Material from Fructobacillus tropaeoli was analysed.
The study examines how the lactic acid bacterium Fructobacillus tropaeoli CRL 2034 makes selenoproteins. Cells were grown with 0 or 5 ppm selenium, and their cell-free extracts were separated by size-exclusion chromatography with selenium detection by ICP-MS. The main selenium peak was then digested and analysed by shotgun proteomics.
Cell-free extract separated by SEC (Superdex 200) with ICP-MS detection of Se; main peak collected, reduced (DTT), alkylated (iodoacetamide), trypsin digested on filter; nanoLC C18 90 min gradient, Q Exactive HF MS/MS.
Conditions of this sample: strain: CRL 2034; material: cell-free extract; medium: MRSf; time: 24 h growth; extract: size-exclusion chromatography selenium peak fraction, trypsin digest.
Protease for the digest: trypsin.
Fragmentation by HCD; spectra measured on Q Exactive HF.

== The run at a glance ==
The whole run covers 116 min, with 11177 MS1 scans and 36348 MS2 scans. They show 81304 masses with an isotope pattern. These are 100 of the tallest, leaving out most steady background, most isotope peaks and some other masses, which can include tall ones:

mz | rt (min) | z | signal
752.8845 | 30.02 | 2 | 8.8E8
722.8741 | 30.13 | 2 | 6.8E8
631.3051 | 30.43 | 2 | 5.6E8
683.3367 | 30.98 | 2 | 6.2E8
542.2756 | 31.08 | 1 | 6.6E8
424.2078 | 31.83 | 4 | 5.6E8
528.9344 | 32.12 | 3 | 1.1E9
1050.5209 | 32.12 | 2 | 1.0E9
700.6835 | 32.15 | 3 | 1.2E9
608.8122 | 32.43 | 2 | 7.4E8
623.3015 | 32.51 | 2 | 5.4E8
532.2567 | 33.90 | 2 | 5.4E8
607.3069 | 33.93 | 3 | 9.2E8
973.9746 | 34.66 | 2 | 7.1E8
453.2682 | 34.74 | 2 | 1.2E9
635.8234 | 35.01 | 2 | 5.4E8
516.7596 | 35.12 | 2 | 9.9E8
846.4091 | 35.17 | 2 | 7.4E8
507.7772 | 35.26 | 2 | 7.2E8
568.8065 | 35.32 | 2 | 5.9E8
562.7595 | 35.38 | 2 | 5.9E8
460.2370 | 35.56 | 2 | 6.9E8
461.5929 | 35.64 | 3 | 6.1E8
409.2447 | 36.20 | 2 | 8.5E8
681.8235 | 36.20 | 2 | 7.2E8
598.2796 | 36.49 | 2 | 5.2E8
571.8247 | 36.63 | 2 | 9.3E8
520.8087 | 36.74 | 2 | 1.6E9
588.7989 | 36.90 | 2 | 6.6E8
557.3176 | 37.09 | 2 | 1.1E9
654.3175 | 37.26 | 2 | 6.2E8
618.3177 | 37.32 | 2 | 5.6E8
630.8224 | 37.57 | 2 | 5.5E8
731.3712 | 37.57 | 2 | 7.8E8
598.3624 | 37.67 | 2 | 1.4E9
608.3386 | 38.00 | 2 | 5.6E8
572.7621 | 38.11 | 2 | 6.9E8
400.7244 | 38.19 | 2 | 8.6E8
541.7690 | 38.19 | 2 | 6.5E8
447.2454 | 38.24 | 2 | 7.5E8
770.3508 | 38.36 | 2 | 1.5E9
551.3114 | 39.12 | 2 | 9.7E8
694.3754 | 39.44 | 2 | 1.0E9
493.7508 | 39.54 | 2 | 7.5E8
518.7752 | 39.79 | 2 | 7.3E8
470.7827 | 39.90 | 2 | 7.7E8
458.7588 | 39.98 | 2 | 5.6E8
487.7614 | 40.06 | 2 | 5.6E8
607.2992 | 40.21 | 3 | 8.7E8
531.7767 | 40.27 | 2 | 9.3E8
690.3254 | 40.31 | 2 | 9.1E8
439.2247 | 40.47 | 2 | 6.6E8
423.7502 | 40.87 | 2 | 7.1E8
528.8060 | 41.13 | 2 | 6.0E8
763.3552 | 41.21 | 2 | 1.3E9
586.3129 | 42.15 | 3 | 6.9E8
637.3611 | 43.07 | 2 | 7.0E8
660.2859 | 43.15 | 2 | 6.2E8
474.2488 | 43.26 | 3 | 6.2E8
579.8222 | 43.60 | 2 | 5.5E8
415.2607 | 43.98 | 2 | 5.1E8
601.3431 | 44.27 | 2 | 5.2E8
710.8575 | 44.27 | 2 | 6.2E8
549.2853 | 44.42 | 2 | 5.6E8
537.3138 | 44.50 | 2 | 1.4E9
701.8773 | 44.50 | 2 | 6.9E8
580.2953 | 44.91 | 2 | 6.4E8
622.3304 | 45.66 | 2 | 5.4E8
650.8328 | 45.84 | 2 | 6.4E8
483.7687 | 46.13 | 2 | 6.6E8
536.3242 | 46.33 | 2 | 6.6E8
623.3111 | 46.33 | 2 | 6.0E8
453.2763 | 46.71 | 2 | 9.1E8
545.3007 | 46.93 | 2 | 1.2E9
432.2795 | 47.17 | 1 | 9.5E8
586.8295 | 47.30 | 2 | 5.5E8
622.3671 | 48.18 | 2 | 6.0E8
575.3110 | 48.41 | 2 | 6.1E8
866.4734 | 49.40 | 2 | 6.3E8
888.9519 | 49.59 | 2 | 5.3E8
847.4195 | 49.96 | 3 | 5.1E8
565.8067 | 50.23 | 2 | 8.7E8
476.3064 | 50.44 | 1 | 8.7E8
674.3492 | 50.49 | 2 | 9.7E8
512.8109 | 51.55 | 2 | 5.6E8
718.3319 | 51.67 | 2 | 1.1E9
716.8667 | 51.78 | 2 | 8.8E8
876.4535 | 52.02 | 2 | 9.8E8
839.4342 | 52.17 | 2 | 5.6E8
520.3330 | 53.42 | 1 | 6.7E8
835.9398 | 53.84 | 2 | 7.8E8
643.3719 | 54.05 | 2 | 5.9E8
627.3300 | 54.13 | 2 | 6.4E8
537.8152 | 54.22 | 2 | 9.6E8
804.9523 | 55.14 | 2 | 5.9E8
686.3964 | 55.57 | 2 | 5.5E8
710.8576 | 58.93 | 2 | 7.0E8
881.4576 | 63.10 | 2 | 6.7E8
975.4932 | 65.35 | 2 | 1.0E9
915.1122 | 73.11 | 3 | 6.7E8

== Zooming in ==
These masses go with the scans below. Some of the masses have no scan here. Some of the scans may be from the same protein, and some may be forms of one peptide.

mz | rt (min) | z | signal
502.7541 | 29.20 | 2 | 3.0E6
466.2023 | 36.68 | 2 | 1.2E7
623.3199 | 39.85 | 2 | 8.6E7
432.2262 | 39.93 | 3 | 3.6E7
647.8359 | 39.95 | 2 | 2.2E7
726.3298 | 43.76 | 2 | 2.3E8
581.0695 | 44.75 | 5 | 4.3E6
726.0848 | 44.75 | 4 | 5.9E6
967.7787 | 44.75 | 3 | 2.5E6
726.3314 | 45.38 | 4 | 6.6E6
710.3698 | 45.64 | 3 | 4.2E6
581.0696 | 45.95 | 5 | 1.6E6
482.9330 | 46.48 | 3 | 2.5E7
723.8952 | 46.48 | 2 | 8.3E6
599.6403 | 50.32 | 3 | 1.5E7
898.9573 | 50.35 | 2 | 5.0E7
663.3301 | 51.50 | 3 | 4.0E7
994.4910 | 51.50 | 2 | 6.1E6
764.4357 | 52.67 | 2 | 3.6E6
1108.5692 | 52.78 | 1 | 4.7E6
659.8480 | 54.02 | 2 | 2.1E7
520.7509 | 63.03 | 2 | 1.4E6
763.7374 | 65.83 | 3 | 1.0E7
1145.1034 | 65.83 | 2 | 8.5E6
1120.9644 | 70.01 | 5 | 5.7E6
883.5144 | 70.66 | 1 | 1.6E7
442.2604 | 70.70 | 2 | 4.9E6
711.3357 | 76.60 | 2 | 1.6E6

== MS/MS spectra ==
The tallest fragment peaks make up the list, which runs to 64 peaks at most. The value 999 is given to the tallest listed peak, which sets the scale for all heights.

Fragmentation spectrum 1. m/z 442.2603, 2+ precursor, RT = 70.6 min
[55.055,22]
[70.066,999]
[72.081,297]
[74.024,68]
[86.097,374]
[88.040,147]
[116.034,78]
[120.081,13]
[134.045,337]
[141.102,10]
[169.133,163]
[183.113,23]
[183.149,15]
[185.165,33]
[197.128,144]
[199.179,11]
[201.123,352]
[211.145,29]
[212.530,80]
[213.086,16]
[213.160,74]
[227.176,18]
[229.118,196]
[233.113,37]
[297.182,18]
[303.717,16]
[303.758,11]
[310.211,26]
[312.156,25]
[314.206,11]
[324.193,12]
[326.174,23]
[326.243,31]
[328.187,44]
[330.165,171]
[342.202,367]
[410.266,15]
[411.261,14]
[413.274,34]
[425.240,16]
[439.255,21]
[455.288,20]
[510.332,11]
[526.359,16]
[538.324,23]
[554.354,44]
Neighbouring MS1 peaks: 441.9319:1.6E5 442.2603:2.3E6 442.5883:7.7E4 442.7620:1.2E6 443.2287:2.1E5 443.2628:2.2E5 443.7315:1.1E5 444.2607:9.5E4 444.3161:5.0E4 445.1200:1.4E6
Proposed peptide: DLIVLPVD (98%)
Protein: Xaa-Pro aminopeptidase (PepP) (R53137_KAKDMLNK_00595, A0ABN9YP97)
Assignments:
70.066 → P immonium
72.081 → V immonium
86.097 → L/I immonium
88.040 → a1
116.034 → y1-H2O
134.045 → y1
169.133 → int(PV-CO)
183.149 → int(LP-CO)
185.165 → int(IV-CO)
197.128 → int(PV)
199.179 → int(LI-CO)
201.123 → a2
211.145 → int(LP)
213.160 → int(IV)
227.176 → int(LI)
229.118 → b2
233.113 → y2
310.211 → int(VLP)
312.156 → y3-H2O
314.206 → a3
324.193 → b3-H2O
326.243 → int(LIV)
330.165 → y3
342.202 → b3
425.240 → y4-H2O
526.359 → a5
554.354 → b5

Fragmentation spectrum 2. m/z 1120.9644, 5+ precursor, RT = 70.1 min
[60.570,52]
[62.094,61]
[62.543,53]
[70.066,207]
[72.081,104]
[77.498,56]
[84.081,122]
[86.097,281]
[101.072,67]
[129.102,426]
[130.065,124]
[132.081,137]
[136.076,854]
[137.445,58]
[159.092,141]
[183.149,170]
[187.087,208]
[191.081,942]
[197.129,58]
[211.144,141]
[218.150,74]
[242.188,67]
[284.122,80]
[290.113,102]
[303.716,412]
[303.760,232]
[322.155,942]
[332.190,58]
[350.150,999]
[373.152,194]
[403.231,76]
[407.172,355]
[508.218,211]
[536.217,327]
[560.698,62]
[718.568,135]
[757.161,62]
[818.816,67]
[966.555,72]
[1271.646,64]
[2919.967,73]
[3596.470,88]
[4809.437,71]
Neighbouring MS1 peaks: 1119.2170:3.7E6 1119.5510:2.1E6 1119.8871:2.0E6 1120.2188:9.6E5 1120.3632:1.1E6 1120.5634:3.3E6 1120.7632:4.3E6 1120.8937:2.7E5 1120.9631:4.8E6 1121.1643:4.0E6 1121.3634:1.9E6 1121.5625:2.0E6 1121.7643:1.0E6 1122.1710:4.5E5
Proposed peptide: not identified

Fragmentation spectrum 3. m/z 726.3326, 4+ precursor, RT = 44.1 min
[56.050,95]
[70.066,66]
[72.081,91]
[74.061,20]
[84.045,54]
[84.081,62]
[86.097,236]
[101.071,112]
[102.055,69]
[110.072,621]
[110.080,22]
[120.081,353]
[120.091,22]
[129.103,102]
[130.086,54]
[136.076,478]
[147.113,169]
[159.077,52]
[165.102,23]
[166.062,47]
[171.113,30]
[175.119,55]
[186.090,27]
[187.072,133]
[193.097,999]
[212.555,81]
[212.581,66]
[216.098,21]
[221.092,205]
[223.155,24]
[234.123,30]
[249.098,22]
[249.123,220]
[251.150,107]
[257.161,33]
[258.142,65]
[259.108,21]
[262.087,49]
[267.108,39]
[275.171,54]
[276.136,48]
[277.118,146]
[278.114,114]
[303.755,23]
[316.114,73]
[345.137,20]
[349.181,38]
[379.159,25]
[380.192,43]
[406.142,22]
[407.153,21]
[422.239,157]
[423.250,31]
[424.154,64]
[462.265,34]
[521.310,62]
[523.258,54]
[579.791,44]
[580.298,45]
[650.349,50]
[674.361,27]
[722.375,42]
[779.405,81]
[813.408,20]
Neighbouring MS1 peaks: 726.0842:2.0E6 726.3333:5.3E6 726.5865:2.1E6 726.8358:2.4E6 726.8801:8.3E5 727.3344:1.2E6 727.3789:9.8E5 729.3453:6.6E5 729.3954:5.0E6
Proposed peptide: GYGEEFQ(+0.98)HSTGHGAGLDIHEGPYLSSR (45%); alternatively GYGEEFQHSTGHGAGLDIHEGPYLSSR at M+1 (40%)
Protein: Xaa-Pro aminopeptidase (PepP) (R53137_KAKDMLNK_00595, A0ABN9YP97)
Assignments for the first candidate:
70.066 → P immonium
74.061 → T immonium
84.045 → E-H2O immonium
86.097 → L/I immonium
102.055 → E immonium
110.072 → H immonium
120.081 → F immonium
136.076 → Y immonium
159.077 → int(TG)
171.113 → int(GL)
175.119 → y1
187.072 → int(GE)
193.097 → a2
221.092 → b2
223.155 → int(IH-CO)
249.123 → int(EF-CO)
251.150 → int(IH)
259.108 → int(EF-H2O)
267.108 → int(Q(+0.98)H)
277.118 → int(EF)
278.114 → b3
316.114 → int(GEE)
349.181 → y3
379.159 → a4
380.192 → int(IHE)
407.153 → b4
462.265 → y4
523.258 → y9(2+)
579.791 → y10(2+)
580.298 → y10(2+) iso1
722.375 → y6
779.405 → y7

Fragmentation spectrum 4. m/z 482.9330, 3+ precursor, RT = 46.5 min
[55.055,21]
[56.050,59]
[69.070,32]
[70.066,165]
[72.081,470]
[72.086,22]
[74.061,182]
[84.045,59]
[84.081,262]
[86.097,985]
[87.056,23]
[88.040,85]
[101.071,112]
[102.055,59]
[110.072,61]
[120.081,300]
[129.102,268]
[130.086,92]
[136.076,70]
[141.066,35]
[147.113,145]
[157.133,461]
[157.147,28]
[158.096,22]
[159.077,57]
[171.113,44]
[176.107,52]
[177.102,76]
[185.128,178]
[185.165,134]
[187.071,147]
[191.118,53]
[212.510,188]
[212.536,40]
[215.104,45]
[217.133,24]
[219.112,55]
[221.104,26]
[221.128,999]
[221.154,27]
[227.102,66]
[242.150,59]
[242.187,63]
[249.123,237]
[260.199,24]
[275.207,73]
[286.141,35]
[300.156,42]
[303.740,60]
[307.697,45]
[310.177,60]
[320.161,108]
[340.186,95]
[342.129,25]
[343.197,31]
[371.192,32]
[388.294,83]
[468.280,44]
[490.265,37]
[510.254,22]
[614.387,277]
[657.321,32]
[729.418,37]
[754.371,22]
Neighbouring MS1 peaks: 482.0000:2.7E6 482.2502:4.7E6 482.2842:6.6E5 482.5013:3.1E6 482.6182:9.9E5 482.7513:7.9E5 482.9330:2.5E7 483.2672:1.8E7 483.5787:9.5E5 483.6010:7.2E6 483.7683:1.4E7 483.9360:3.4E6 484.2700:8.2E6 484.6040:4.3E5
Proposed peptide: TFALGEVDPELKK (99%)
Protein: Xaa-Pro aminopeptidase (PepP) (R53137_KAKDMLNK_00595, A0ABN9YP97)
Assignments:
70.066 → P immonium
72.081 → V immonium
74.061 → y1(2+)
84.045 → E-H2O immonium
84.081 → K-NH3 immonium
86.097 → L/I immonium
88.040 → D immonium
102.055 → E immonium
120.081 → F immonium
129.102 → y1-H2O
130.086 → y1-NH3
147.113 → y1
157.133 → int(AL-CO)
159.077 → int(GE-CO)
171.113 → int(LG)
185.128 → int(AL)
187.071 → int(GE)
191.118 → int(FA-CO)
215.104 → int(VD)
219.112 → int(FA)
221.128 → a2
227.102 → int(PE)
242.150 → int(ALG)
242.187 → int(LK)
249.123 → b2
275.207 → y2
286.141 → int(GEV)
300.156 → int(LGE)
307.697 → y5(2+)
320.161 → b3
340.186 → int(PEL)
342.129 → int(DPE)
371.192 → int(ALGE)
388.294 → y3
468.280 → int(PELK)
490.265 → b5
614.387 → y5
729.418 → y6

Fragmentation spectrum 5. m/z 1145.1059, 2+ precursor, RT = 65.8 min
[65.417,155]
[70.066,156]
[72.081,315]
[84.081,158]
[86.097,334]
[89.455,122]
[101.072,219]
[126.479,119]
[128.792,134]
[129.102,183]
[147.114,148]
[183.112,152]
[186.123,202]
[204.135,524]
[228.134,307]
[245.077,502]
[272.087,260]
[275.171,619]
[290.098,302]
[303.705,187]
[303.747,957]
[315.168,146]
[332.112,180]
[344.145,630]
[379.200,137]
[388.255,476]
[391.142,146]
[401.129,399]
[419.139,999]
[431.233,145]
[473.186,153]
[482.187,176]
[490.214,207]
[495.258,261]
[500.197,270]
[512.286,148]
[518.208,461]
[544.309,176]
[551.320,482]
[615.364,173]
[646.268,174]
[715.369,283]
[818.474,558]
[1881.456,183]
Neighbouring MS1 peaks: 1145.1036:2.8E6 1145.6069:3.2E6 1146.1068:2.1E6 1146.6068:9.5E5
Proposed peptide: SSDEVQVGNLLTVEPGIYLAGK (90%)
Protein: Xaa-Pro aminopeptidase (PepP) (R53137_KAKDMLNK_00595, A0ABN9YP97)
Assignments:
70.066 → P immonium
72.081 → V immonium
84.081 → K-NH3 immonium
86.097 → L/I immonium
101.072 → Q immonium
129.102 → y1-H2O
147.114 → y1
186.123 → y2-H2O
204.135 → y2
228.134 → int(VQ)
245.077 → int(DE)
272.087 → b3-H2O
275.171 → y3
290.098 → b3
344.145 → int(DEV)
388.255 → y4
391.142 → a4
401.129 → b4-H2O
419.139 → b4
490.214 → a5
500.197 → b5-H2O
518.208 → b5
544.309 → int(PGIYL)
551.320 → y5
646.268 → b6
818.474 → y8

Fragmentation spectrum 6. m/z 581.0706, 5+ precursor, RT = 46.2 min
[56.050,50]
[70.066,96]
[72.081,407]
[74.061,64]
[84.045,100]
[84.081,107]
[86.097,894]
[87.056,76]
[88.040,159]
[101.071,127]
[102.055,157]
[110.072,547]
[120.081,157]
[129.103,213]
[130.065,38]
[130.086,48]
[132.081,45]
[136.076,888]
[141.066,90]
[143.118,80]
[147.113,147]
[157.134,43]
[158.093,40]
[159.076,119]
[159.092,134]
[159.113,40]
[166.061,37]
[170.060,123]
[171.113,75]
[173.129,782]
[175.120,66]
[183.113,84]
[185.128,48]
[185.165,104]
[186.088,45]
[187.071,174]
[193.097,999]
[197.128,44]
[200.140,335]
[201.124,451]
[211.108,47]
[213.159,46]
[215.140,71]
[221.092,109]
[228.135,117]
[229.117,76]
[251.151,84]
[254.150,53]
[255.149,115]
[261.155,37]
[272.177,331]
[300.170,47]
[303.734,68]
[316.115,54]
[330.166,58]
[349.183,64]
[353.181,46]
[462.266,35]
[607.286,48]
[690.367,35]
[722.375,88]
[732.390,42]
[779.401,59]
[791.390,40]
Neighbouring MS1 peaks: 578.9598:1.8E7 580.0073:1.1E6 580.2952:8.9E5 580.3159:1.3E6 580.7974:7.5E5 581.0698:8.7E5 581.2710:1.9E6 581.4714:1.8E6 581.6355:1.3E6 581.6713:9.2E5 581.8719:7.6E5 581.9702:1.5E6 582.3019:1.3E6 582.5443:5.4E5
Proposed peptide: GYGEEFQHSTGHGAGLDIHEGPYLSSR (60%)
Protein: Xaa-Pro aminopeptidase (PepP) (R53137_KAKDMLNK_00595, A0ABN9YP97), if the peptide is right
Assignments:
70.066 → P immonium
74.061 → T immonium
84.045 → E-H2O immonium
86.097 → L/I immonium
88.040 → D immonium
101.071 → Q immonium
102.055 → E immonium
110.072 → H immonium
120.081 → F immonium
136.076 → Y immonium
141.066 → int(TG-H2O)
143.118 → int(GL-CO)
158.093 → y1-NH3
159.076 → int(TG)
171.113 → int(GL)
173.129 → int(LS-CO)
175.120 → y1
183.113 → int(LS-H2O)
186.088 → int(GAG)
187.071 → int(GE)
193.097 → a2
201.124 → int(LS)
221.092 → b2
229.117 → int(LD)
251.151 → int(IH)
316.115 → int(GEE)
349.183 → y3
353.181 → y6-NH3(2+)
462.266 → y4
722.375 → y6
779.401 → y7

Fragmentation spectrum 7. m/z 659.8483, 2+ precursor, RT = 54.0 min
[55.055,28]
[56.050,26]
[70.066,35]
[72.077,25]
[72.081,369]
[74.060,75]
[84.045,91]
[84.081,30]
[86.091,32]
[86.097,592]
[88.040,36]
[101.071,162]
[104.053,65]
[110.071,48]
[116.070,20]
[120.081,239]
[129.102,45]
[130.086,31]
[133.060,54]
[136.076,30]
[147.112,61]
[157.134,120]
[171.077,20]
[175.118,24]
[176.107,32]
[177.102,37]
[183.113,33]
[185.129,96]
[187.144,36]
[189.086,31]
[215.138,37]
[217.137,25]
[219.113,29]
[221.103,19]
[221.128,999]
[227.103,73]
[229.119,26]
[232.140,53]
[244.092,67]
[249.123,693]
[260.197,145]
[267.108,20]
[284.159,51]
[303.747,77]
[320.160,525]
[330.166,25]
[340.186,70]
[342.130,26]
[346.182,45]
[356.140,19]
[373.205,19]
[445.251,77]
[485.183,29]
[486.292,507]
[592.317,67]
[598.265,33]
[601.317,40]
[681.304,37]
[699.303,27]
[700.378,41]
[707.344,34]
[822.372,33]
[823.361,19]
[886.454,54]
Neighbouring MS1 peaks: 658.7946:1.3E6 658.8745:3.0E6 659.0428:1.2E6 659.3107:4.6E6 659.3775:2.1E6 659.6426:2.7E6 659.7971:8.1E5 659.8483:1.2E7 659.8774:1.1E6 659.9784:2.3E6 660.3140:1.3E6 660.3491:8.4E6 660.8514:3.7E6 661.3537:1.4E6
Compared with scan 4, this peptide measures about 128.10 Da lighter. The peaks in common include that scan's b2, b3 and y1. Shifted by that mass: scan 4's y3 to 260.197 (y2 here), y5 to 486.292 (y4 here), y6 to 601.317 (y5 here).
Proposed peptide: TFALGEVDPELK (99%)
Protein: Xaa-Pro aminopeptidase (PepP) (R53137_KAKDMLNK_00595, A0ABN9YP97)
Assignments:
70.066 → P immonium
72.081 → V immonium
74.060 → a1
84.045 → E-H2O immonium
84.081 → K-NH3 immonium
86.097 → L/I immonium
88.040 → D immonium
120.081 → F immonium
129.102 → y1-H2O
130.086 → y1-NH3
147.112 → y1
157.134 → int(AL-CO)
185.129 → int(AL)
219.113 → int(FA)
221.128 → a2
227.103 → int(PE)
229.119 → int(EV)
249.123 → b2
260.197 → y2
320.160 → b3
340.186 → int(PEL)
342.130 → int(DPE)
486.292 → y4
601.317 → y5
700.378 → y6
886.454 → y8

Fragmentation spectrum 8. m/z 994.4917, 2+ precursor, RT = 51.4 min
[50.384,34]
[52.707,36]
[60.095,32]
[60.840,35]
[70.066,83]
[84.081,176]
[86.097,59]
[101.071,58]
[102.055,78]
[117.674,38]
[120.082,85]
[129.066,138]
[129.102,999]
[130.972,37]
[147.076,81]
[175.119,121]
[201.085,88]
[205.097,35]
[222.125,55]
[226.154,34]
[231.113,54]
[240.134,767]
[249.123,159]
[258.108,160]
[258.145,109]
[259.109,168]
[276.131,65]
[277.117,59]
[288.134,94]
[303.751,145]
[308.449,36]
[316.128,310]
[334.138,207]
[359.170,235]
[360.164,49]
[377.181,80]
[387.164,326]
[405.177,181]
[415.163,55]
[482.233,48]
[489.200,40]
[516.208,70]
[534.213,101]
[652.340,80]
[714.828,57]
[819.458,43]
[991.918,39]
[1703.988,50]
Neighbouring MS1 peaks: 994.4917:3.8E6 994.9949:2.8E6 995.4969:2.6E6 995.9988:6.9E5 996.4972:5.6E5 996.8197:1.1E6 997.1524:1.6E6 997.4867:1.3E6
Proposed peptide: EFGAEKPSFETIVASGYR (90%)
Protein: Xaa-Pro aminopeptidase (PepP) (R53137_KAKDMLNK_00595, A0ABN9YP97)
Assignments:
70.066 → P immonium
84.081 → K-NH3 immonium
86.097 → L/I immonium
102.055 → a1
120.082 → F immonium
175.119 → y1
240.134 → int(VAS-H2O)
249.123 → a2
258.108 → int(GAE)
258.145 → int(VAS)
259.109 → b2-H2O
276.131 → int(FGA)
277.117 → b2
316.128 → b3-H2O
334.138 → b3
377.181 → a4
387.164 → b4-H2O
405.177 → b4
482.233 → y4
516.208 → b5-H2O
534.213 → b5
652.340 → y6

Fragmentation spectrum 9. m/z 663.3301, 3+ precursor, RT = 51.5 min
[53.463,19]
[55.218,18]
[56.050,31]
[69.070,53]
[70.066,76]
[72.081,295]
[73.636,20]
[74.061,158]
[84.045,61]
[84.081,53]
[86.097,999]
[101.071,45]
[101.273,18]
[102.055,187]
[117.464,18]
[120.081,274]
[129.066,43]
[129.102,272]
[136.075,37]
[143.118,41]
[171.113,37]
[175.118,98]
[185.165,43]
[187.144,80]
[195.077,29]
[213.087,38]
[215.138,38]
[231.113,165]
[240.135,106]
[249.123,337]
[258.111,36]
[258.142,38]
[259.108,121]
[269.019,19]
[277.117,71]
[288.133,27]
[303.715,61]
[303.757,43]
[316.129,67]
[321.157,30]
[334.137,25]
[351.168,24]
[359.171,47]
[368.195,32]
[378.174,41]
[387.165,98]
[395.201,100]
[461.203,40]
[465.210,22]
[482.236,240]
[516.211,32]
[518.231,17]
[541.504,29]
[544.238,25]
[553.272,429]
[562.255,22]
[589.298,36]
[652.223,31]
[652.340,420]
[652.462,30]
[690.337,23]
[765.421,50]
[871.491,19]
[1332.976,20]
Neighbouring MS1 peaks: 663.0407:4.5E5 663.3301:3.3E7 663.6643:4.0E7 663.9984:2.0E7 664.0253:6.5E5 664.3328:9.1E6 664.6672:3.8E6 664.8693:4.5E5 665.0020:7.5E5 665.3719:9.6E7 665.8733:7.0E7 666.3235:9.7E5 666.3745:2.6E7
The same neutral mass as scan 8, at another charge and at about the same time. The peaks in common include that scan's b2, b3, y1, y4 and y6.
Proposed peptide: EFGAEKPSFETIVASGYR (90%)
Protein: Xaa-Pro aminopeptidase (PepP) (R53137_KAKDMLNK_00595, A0ABN9YP97)
Assignments:
70.066 → P immonium
72.081 → V immonium
74.061 → T immonium
84.045 → E-H2O immonium
84.081 → K-NH3 immonium
86.097 → L/I immonium
101.071 → int(GA-CO)
102.055 → a1
120.081 → F immonium
129.066 → int(GA)
136.075 → Y immonium
143.118 → int(VA-CO)
171.113 → int(VA)
175.118 → y1
187.144 → int(TI-CO)
215.138 → int(TI)
240.135 → int(EK-H2O)
249.123 → a2
258.142 → int(EK)
259.108 → b2-H2O
277.117 → b2
316.129 → b3-H2O
321.157 → y2-NH3
334.137 → b3
378.174 → y3-NH3
387.165 → b4-H2O
395.201 → y3
461.203 → int(PSFE)
465.210 → y4-NH3
482.236 → y4
516.211 → b5-H2O
553.272 → y5
652.340 → y6
765.421 → y7

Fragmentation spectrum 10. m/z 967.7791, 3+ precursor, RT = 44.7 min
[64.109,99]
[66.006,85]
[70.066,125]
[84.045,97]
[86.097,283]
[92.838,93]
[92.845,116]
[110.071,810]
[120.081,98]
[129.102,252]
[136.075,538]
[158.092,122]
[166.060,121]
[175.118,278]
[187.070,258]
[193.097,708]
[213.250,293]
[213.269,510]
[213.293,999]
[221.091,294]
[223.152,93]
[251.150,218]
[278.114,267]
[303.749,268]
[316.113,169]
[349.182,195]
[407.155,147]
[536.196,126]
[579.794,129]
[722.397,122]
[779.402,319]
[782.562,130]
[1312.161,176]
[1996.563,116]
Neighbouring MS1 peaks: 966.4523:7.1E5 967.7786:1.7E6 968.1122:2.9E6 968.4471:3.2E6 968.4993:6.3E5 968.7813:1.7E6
Proposed peptide: GYGEEFQHSTGHGAGLDIHEGPYLSSR (90%)
Protein: Xaa-Pro aminopeptidase (PepP) (R53137_KAKDMLNK_00595, A0ABN9YP97)
Assignments:
70.066 → P immonium
84.045 → E-H2O immonium
86.097 → L/I immonium
110.071 → H immonium
120.081 → F immonium
136.075 → Y immonium
158.092 → y1-NH3
175.118 → y1
187.070 → int(GE)
193.097 → a2
221.091 → b2
251.150 → int(IH)
278.114 → b3
316.113 → int(GEE)
349.182 → y3
407.155 → b4
536.196 → b5
579.794 → y10(2+)
779.402 → y7

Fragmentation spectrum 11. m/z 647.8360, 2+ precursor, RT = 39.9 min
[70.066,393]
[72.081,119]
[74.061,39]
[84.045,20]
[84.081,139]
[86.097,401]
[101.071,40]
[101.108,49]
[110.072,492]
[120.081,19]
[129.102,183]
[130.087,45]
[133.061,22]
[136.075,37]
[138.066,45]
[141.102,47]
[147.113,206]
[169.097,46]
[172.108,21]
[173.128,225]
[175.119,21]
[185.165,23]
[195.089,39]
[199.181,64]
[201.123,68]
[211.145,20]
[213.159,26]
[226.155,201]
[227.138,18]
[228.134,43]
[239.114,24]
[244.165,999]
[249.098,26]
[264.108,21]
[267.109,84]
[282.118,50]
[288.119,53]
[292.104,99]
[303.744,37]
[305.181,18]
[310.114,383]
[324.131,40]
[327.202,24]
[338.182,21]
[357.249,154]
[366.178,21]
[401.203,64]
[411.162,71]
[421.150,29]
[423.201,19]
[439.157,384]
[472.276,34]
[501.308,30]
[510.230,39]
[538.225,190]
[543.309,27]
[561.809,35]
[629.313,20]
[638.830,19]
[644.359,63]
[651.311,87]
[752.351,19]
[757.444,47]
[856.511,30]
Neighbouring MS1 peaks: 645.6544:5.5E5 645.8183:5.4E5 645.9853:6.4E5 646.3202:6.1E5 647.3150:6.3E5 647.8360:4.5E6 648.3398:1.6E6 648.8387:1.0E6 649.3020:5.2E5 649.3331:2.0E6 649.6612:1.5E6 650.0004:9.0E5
Proposed peptide: DGHEVLTADLPK (99%)
Protein: Xaa-Pro aminopeptidase (PepP) (R53137_KAKDMLNK_00595, A0ABN9YP97)
Assignments:
70.066 → P immonium
72.081 → V immonium
74.061 → T immonium
84.045 → E-H2O immonium
84.081 → K-NH3 immonium
86.097 → L/I immonium
101.108 → K immonium
110.072 → H immonium
129.102 → y1-H2O
130.087 → y1-NH3
147.113 → y1
185.165 → int(VL-CO)
195.089 → int(GH)
211.145 → int(LP)
213.159 → int(VL)
226.155 → y2-H2O
227.138 → y2-NH3
239.114 → int(HE-CO)
244.165 → y2
249.098 → int(HE-H2O)
267.109 → int(HE)
282.118 → a3
288.119 → int(TAD)
292.104 → b3-H2O
310.114 → b3
324.131 → int(GHE)
357.249 → y3
366.178 → int(HEV)
401.203 → int(LTAD)
411.162 → a4
421.150 → b4-H2O
423.201 → int(GHEV)
439.157 → b4
472.276 → y4
510.230 → a5
538.225 → b5
543.309 → y5
561.809 → y10(2+)
638.830 → precursor-H2O(2+)
644.359 → y6
651.311 → b6
752.351 → b7
757.444 → y7
856.511 → y8

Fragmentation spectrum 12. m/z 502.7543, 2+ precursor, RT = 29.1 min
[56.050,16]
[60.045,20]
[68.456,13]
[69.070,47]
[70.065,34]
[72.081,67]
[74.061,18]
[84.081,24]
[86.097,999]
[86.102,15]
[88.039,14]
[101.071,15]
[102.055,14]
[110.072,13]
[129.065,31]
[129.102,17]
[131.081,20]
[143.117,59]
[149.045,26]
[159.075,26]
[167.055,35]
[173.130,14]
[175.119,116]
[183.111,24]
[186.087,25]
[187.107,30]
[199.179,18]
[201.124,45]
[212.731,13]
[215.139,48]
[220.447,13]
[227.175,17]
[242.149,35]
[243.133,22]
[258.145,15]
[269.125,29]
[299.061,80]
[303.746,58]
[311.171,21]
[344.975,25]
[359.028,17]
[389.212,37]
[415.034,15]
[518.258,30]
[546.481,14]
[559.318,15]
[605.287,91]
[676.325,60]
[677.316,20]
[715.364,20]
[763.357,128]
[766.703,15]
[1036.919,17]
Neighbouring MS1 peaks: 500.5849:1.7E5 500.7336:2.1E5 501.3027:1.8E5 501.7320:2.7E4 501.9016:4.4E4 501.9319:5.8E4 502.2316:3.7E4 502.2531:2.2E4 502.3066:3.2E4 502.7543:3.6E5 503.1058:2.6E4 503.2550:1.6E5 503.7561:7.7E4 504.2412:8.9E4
Proposed peptide: AGISASEVDR (99%)
Protein: Xaa-Pro aminopeptidase (PepP) (R53137_KAKDMLNK_00595, A0ABN9YP97)
Assignments:
60.045 → S immonium
72.081 → V immonium
86.097 → L/I immonium
88.039 → D immonium
101.071 → a2
102.055 → E immonium
129.065 → b2
131.081 → int(SA-CO)
159.075 → int(SA)
173.130 → int(IS-CO)
175.119 → y1
183.111 → int(IS-H2O)
201.124 → int(IS)
242.149 → b3
258.145 → int(GIS)
311.171 → b4-H2O
389.212 → y3
518.258 → y4
605.287 → y5
676.325 → y6
715.364 → b8
763.357 → y7

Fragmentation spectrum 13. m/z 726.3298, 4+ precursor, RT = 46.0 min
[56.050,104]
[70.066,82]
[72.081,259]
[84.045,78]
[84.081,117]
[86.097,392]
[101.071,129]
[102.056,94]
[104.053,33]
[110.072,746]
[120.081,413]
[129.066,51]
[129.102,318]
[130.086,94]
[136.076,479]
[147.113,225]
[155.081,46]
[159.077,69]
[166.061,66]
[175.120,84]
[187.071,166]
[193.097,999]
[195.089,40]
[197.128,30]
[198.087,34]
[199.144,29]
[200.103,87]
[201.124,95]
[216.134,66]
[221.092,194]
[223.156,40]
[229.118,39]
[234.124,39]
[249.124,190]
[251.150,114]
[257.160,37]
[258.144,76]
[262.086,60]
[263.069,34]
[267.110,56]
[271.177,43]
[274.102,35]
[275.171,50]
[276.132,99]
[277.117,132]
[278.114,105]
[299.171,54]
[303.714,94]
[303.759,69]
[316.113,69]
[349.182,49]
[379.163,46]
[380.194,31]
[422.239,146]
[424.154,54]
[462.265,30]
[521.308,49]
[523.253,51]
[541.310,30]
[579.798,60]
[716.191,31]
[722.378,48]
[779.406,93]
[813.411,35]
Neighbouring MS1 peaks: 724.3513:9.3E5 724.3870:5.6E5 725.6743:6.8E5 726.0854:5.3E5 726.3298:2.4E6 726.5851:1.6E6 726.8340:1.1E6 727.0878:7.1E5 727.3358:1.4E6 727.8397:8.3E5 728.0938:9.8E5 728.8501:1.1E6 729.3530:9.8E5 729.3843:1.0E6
Relative to scan 10, the neutral mass is about 0.97 Da heavier. The peaks in common include that scan's b2, b3, y1, y3, y7 and y10(2+).
Proposed peptide: GYGEEFQ(+0.98)HSTGHGAGLDIHEGPYLSSR (65%); alternatively GYGEEFQHSTGHGAGLDIHEGPYLSSR at M+1 (10%)
Protein: Xaa-Pro aminopeptidase (PepP) (R53137_KAKDMLNK_00595, A0ABN9YP97), if the peptide is right
Assignments for the first candidate:
70.066 → P immonium
84.045 → E-H2O immonium
86.097 → L/I immonium
101.071 → int(GA-CO)
102.056 → E immonium
110.072 → H immonium
120.081 → F immonium
129.066 → int(GA)
136.076 → Y immonium
155.081 → int(GP)
159.077 → int(TG)
175.120 → y1
187.071 → int(GE)
193.097 → a2
195.089 → int(GH)
201.124 → int(LS)
221.092 → b2
223.156 → int(IH-CO)
229.118 → int(LD)
249.124 → int(EF-CO)
251.150 → int(IH)
267.110 → int(Q(+0.98)H)
277.117 → int(EF)
278.114 → b3
299.171 → int(GAGL)
316.113 → int(GEE)
349.182 → y3
380.194 → int(IHE)
462.265 → y4
523.253 → y9(2+)
579.798 → y10(2+)
722.378 → y6
779.406 → y7

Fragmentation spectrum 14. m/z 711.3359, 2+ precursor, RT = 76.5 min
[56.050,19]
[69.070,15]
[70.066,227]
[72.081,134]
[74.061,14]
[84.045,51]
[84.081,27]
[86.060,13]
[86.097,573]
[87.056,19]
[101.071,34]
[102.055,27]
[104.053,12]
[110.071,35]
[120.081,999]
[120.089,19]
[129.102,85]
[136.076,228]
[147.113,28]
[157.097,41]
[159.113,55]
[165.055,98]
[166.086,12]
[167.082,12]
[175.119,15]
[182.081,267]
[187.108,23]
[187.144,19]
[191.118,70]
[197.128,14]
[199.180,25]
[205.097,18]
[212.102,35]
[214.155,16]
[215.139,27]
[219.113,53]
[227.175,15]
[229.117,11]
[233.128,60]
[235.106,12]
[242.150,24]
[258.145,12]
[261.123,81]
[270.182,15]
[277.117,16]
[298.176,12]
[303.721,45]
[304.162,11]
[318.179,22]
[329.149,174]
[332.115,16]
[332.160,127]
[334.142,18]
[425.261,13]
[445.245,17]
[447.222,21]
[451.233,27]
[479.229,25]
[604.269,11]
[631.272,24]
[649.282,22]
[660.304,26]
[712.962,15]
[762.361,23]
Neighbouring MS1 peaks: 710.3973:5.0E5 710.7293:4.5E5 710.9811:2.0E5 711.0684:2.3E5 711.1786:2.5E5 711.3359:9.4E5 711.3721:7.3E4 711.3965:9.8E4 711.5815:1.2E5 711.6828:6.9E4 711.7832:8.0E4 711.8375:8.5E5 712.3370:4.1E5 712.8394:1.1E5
Proposed peptide: LGFESDLPYAFY (99%)
Protein: Xaa-Pro aminopeptidase (PepP) (R53137_KAKDMLNK_00595, A0ABN9YP97)
Assignments:
70.066 → P immonium
84.045 → E-H2O immonium
86.097 → L/I immonium
102.055 → E immonium
120.081 → F immonium
136.076 → Y immonium
182.081 → y1
191.118 → int(AF-CO)
205.097 → int(GF)
219.113 → int(AF)
229.117 → int(DL)
233.128 → int(PY-CO)
235.106 → int(YA)
261.123 → int(PY)
277.117 → int(FE)
318.179 → b3
329.149 → y2
332.160 → int(PYA)
334.142 → int(GFE)
445.245 → int(LPYA)
447.222 → b4
479.229 → int(PYAF)
631.272 → b6-H2O
649.282 → b6
660.304 → y5
762.361 → b7

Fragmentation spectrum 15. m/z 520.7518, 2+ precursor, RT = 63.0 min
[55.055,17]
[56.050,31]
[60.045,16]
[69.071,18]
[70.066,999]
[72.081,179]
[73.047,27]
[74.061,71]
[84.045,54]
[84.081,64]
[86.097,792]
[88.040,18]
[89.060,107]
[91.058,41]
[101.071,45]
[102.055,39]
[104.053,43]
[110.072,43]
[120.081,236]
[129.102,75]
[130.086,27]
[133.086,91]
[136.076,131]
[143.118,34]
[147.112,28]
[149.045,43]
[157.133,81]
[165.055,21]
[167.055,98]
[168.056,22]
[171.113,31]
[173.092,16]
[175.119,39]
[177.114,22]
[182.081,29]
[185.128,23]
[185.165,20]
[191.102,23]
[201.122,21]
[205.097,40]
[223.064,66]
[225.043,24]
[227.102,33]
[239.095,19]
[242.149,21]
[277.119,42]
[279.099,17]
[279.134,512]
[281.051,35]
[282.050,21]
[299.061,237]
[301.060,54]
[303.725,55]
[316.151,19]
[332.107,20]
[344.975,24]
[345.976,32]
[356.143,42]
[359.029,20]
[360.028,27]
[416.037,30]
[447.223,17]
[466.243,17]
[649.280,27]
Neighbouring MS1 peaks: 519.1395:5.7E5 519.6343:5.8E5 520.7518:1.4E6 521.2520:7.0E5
Against scan 14, this peptide measures about 381.17 Da lighter. The peaks in common include that scan's b4, b6 and y1. Moved by the same mass: scan 14's y5 to 279.134 (y2 here).
Proposed peptide: LGFESDLPY (55%)
Protein: Xaa-Pro aminopeptidase (PepP) (R53137_KAKDMLNK_00595, A0ABN9YP97), if the peptide is right
Assignments:
60.045 → S immonium
70.066 → P immonium
84.045 → E-H2O immonium
86.097 → L/I immonium
88.040 → D immonium
102.055 → E immonium
120.081 → F immonium
136.076 → Y immonium
143.118 → a2
171.113 → b2
182.081 → y1
205.097 → int(GF)
277.119 → int(FE)
279.134 → y2
316.151 → int(SDL)
332.107 → int(ESD)
447.223 → b4
649.280 → b6

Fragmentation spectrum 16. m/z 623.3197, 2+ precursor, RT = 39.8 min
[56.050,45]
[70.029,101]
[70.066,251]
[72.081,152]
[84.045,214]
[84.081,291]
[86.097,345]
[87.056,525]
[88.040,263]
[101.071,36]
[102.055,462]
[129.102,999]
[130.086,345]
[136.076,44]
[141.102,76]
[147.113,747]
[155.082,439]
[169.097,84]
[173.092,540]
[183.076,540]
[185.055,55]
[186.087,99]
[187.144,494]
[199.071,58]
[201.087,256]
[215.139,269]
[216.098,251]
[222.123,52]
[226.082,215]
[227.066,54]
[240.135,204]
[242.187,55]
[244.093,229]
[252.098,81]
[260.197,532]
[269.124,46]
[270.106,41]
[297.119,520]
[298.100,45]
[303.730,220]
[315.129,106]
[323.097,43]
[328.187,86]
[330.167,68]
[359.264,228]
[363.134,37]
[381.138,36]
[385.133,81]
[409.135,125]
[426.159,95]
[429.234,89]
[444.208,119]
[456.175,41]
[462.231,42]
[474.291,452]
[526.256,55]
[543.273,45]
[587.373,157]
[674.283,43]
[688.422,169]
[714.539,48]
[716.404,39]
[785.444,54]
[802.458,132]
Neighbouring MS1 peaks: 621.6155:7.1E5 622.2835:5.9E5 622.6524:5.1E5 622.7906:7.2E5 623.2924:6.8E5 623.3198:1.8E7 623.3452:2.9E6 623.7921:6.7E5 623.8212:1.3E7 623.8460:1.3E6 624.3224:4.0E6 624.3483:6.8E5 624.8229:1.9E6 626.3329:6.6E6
Proposed peptide: EANENTIDVLK (99%)
Protein: Xaa-Pro aminopeptidase (PepP) (R53137_KAKDMLNK_00595, A0ABN9YP97)
Assignments:
72.081 → V immonium
84.045 → E-H2O immonium
84.081 → K-NH3 immonium
86.097 → L/I immonium
87.056 → N immonium
88.040 → D immonium
102.055 → a1
129.102 → y1-H2O
130.086 → y1-NH3
147.113 → y1
173.092 → a2
183.076 → b2-H2O
186.087 → int(AN)
187.144 → int(TI-CO)
201.087 → b2
215.139 → int(TI)
216.098 → int(NT)
226.082 → int(NE-H2O)
242.187 → y2-H2O
244.093 → int(NE)
260.197 → y2
297.119 → b3-H2O
298.100 → b3-NH3
315.129 → b3
328.187 → int(IDV)
330.167 → int(TID)
359.264 → y3
426.159 → b4-H2O
429.234 → int(TIDV)
444.208 → int(NTID)
474.291 → y4
587.373 → y5
688.422 → y6
785.444 → y7-NH3
802.458 → y7

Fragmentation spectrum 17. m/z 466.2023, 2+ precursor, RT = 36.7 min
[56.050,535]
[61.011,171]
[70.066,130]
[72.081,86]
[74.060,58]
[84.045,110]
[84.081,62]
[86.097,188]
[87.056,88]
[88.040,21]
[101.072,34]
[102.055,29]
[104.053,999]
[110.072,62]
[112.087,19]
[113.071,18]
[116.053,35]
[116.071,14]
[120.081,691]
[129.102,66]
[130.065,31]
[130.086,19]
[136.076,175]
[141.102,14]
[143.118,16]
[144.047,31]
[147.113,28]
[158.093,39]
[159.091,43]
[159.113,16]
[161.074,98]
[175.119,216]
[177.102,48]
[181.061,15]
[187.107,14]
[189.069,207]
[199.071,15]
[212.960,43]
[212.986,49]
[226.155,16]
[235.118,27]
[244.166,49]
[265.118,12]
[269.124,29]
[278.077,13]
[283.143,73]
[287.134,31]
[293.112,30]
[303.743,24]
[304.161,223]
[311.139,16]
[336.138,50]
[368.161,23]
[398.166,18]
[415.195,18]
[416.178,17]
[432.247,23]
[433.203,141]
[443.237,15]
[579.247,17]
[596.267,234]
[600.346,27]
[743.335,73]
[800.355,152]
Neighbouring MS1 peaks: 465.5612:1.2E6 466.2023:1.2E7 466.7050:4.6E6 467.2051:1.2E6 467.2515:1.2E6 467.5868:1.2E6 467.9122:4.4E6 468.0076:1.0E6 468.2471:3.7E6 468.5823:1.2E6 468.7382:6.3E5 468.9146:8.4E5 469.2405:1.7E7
Proposed peptide: MGFYEER (99%)
Protein: Xaa-Pro aminopeptidase (PepP) (R53137_KAKDMLNK_00595, A0ABN9YP97)
Assignments:
84.045 → E-H2O immonium
102.055 → E immonium
104.053 → M immonium
112.087 → R-NH3 immonium
120.081 → F immonium
136.076 → Y immonium
158.093 → y1-NH3
161.074 → a2
175.119 → y1
189.069 → b2
265.118 → int(YE-CO)
283.143 → int(FY-CO)
287.134 → y2-NH3
293.112 → int(YE)
304.161 → y2
311.139 → int(FY)
336.138 → b3
368.161 → int(GFY)
415.195 → y3-H2O
416.178 → y3-NH3
433.203 → y3
596.267 → y4
743.335 → y5
800.355 → y6

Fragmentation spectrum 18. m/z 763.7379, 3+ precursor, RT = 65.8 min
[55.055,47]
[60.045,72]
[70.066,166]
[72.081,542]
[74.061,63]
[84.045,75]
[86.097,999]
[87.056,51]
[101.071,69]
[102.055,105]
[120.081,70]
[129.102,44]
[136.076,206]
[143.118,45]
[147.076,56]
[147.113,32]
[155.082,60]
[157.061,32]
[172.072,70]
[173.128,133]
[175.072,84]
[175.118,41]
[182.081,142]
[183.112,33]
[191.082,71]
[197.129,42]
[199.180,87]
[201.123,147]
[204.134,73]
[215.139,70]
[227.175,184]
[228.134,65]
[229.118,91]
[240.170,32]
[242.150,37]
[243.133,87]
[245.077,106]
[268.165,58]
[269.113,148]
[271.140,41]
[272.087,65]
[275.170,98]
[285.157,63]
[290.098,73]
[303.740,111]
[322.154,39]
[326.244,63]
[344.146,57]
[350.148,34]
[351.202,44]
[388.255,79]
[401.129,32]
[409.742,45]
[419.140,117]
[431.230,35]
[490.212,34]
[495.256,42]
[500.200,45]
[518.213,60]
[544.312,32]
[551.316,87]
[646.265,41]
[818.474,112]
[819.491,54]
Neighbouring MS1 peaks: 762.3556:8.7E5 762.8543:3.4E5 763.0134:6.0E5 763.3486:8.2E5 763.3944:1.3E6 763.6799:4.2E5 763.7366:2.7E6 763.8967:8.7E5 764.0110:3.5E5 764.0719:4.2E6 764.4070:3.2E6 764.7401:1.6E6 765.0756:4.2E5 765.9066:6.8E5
The same neutral mass as scan 5, at another charge and at about the same time. Recurring here: that scan's b5, b6, y1, y2, y3, y4, y5 and y8.
Proposed peptide: SSDEVQVGNLLTVEPGIYLAGK (99%)
Protein: Xaa-Pro aminopeptidase (PepP) (R53137_KAKDMLNK_00595, A0ABN9YP97)
Assignments:
60.045 → a1
70.066 → P immonium
72.081 → V immonium
74.061 → y1(2+)
84.045 → E-H2O immonium
86.097 → L/I immonium
87.056 → N immonium
101.071 → Q immonium
102.055 → E immonium
129.102 → y1-H2O
136.076 → Y immonium
147.076 → a2
147.113 → y1
155.082 → int(PG)
157.061 → b2-H2O
172.072 → int(GN)
173.128 → int(TV-CO)
175.072 → b2
183.112 → int(TV-H2O)
197.129 → int(LT-H2O)
199.180 → int(LL-CO)
201.123 → int(TV)
204.134 → y2
215.139 → int(LT)
227.175 → int(LL)
228.134 → int(VQ)
229.118 → int(EV)
242.150 → int(LAG)
245.077 → int(DE)
268.165 → int(PGI)
271.140 → int(VGN)
272.087 → b3-H2O
275.170 → y3
285.157 → int(QVG)
290.098 → b3
344.146 → int(DEV)
388.255 → y4
401.129 → b4-H2O
409.742 → y8(2+)
419.140 → b4
431.230 → int(PGIY)
490.212 → a5
500.200 → b5-H2O
518.213 → b5
544.312 → int(PGIYL)
551.316 → y5
646.265 → b6
818.474 → y8

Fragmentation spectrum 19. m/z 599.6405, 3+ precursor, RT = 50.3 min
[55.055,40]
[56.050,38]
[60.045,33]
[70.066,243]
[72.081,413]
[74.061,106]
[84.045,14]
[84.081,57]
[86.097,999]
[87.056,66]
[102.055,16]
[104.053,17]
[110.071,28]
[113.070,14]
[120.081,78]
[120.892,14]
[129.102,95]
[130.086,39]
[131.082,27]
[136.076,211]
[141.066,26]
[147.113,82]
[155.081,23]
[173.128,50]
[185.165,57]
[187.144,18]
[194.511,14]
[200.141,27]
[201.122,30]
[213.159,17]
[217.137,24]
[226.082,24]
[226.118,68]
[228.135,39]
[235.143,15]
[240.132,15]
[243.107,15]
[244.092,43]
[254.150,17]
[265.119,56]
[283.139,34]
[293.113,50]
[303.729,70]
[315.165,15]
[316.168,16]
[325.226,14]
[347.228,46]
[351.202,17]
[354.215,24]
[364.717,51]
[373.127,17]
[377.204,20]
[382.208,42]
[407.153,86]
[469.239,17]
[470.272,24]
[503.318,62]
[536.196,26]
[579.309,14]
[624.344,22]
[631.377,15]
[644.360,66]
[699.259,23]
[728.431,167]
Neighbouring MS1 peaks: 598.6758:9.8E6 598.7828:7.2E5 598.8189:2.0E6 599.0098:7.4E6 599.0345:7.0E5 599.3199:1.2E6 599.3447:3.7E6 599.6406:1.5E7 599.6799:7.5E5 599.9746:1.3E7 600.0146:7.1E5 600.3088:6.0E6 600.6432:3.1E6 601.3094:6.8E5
Proposed peptide: YENEYVGTLPQGVSLK (99%)
Protein: Xaa-Pro aminopeptidase (PepP) (R53137_KAKDMLNK_00595, A0ABN9YP97)
Assignments:
60.045 → S immonium
70.066 → P immonium
72.081 → V immonium
74.061 → y1(2+)
84.045 → E-H2O immonium
84.081 → K-NH3 immonium
86.097 → L/I immonium
87.056 → N immonium
102.055 → E immonium
129.102 → y1-H2O
130.086 → y1-NH3
136.076 → Y immonium
147.113 → y1
173.128 → int(SL-CO)
201.122 → int(SL)
226.082 → int(EN-H2O)
226.118 → int(PQ)
244.092 → int(EN)
265.119 → a2
283.139 → int(PQG)
293.113 → b2
347.228 → y3
364.717 → y7(2+)
382.208 → int(PQGV)
407.153 → b3
469.239 → int(PQGVS)
503.318 → y5
536.196 → b4
631.377 → y6
699.259 → b5
728.431 → y7

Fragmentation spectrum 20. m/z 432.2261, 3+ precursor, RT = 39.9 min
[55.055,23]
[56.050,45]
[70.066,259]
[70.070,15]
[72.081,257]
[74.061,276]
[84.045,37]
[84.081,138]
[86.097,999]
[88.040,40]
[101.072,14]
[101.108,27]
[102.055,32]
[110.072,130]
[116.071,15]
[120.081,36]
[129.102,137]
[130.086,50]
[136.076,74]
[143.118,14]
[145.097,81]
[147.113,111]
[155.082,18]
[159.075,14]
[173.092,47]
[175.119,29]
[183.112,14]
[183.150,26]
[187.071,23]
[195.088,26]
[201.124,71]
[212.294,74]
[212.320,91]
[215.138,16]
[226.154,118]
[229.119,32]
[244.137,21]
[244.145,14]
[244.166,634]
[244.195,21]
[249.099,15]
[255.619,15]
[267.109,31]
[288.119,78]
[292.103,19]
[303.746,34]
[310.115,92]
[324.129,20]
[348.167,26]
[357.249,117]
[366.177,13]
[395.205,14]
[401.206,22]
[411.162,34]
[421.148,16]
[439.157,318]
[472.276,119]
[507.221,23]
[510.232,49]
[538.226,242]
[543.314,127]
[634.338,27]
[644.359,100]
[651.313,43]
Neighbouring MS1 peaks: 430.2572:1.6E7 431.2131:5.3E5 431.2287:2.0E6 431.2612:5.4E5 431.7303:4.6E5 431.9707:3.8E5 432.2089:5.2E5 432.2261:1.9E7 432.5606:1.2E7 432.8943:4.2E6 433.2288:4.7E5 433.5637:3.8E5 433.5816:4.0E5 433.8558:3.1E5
Same neutral mass as scan 11, in a different charge state and at about the same time. Recurring here: that scan's b5, b6, y1, y2, y3, y4, y5 and y6.
Proposed peptide: DGHEVLTADLPK (99%)
Protein: Xaa-Pro aminopeptidase (PepP) (R53137_KAKDMLNK_00595, A0ABN9YP97)
Assignments:
70.066 → P immonium
72.081 → V immonium
74.061 → y1(2+)
84.045 → E-H2O immonium
84.081 → K-NH3 immonium
86.097 → L/I immonium
88.040 → a1
101.108 → K immonium
102.055 → E immonium
110.072 → H immonium
129.102 → y1-H2O
130.086 → y1-NH3
145.097 → int(TA-CO)
147.113 → y1
155.082 → int(TA-H2O)
159.075 → int(AD-CO)
173.092 → int(TA)
187.071 → int(AD)
195.088 → int(GH)
201.124 → int(EV-CO)
215.138 → int(LT)
226.154 → y2-H2O
229.119 → int(EV)
244.166 → y2
249.099 → int(HE-H2O)
267.109 → int(HE)
288.119 → int(TAD)
292.103 → b3-H2O
310.115 → b3
324.129 → int(GHE)
348.167 → int(HEV-H2O)
357.249 → y3
366.177 → int(HEV)
401.206 → int(LTAD)
411.162 → a4
421.148 → b4-H2O
439.157 → b4
472.276 → y4
510.232 → a5
538.226 → b5
543.314 → y5
644.359 → y6
651.313 → b6

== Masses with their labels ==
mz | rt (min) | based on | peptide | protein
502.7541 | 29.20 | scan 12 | AGISASEVDR | Xaa-Pro aminopeptidase (PepP) (A0ABN9YP97)
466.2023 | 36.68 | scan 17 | MGFYEER | Xaa-Pro aminopeptidase (PepP) (A0ABN9YP97)
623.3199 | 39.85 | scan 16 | EANENTIDVLK | Xaa-Pro aminopeptidase (PepP) (A0ABN9YP97)
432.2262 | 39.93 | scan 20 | DGHEVLTADLPK | Xaa-Pro aminopeptidase (PepP) (A0ABN9YP97)
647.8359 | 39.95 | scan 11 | DGHEVLTADLPK | Xaa-Pro aminopeptidase (PepP) (A0ABN9YP97)
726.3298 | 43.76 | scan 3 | GYGEEFQ(+0.98)HSTGHGAGLDIHEGPYLSSR (uncertain) | Xaa-Pro aminopeptidase (PepP) (A0ABN9YP97)
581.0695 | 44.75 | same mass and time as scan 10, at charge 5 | GYGEEFQHSTGHGAGLDIHEGPYLSSR | Xaa-Pro aminopeptidase (PepP) (A0ABN9YP97)
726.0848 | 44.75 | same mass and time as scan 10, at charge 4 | GYGEEFQHSTGHGAGLDIHEGPYLSSR | Xaa-Pro aminopeptidase (PepP) (A0ABN9YP97)
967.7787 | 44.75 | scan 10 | GYGEEFQHSTGHGAGLDIHEGPYLSSR | Xaa-Pro aminopeptidase (PepP) (A0ABN9YP97)
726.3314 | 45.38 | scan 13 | GYGEEFQ(+0.98)HSTGHGAGLDIHEGPYLSSR (uncertain) | Xaa-Pro aminopeptidase (PepP) (A0ABN9YP97), if the peptide is right
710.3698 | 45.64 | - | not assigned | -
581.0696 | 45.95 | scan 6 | GYGEEFQHSTGHGAGLDIHEGPYLSSR (uncertain) | Xaa-Pro aminopeptidase (PepP) (A0ABN9YP97), if the peptide is right
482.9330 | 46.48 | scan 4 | TFALGEVDPELKK | Xaa-Pro aminopeptidase (PepP) (A0ABN9YP97)
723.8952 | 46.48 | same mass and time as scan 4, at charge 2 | TFALGEVDPELKK | Xaa-Pro aminopeptidase (PepP) (A0ABN9YP97)
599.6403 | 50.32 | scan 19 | YENEYVGTLPQGVSLK | Xaa-Pro aminopeptidase (PepP) (A0ABN9YP97)
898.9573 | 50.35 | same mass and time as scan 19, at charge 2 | YENEYVGTLPQGVSLK | Xaa-Pro aminopeptidase (PepP) (A0ABN9YP97)
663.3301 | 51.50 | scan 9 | EFGAEKPSFETIVASGYR | Xaa-Pro aminopeptidase (PepP) (A0ABN9YP97)
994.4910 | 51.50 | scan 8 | EFGAEKPSFETIVASGYR | Xaa-Pro aminopeptidase (PepP) (A0ABN9YP97)
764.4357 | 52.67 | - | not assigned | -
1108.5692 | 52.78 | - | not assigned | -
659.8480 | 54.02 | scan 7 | TFALGEVDPELK | Xaa-Pro aminopeptidase (PepP) (A0ABN9YP97)
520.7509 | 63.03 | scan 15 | LGFESDLPY (uncertain) | Xaa-Pro aminopeptidase (PepP) (A0ABN9YP97), if the peptide is right
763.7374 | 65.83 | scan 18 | SSDEVQVGNLLTVEPGIYLAGK | Xaa-Pro aminopeptidase (PepP) (A0ABN9YP97)
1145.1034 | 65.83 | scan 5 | SSDEVQVGNLLTVEPGIYLAGK | Xaa-Pro aminopeptidase (PepP) (A0ABN9YP97)
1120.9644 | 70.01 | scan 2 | not assigned | -
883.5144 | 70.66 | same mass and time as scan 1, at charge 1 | DLIVLPVD | Xaa-Pro aminopeptidase (PepP) (A0ABN9YP97)
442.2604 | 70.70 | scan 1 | DLIVLPVD | Xaa-Pro aminopeptidase (PepP) (A0ABN9YP97)
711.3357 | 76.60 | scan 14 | LGFESDLPYAFY | Xaa-Pro aminopeptidase (PepP) (A0ABN9YP97)

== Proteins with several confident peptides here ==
- Scans 1, 3, 4, 5, 7, 8, 9, 10, 11, 12, 14, 16, 17, 18, 19 and 20: 12 peptides of Xaa-Pro aminopeptidase (PepP) (R53137_KAKDMLNK_00595, A0ABN9YP97). These scans cover residues 1-7, 61-76, 97-108, 180-197, 234-246, 253-273, 283-331 and 345-364 of its 364 residues. Scans 6, 13 and 15 may belong here too.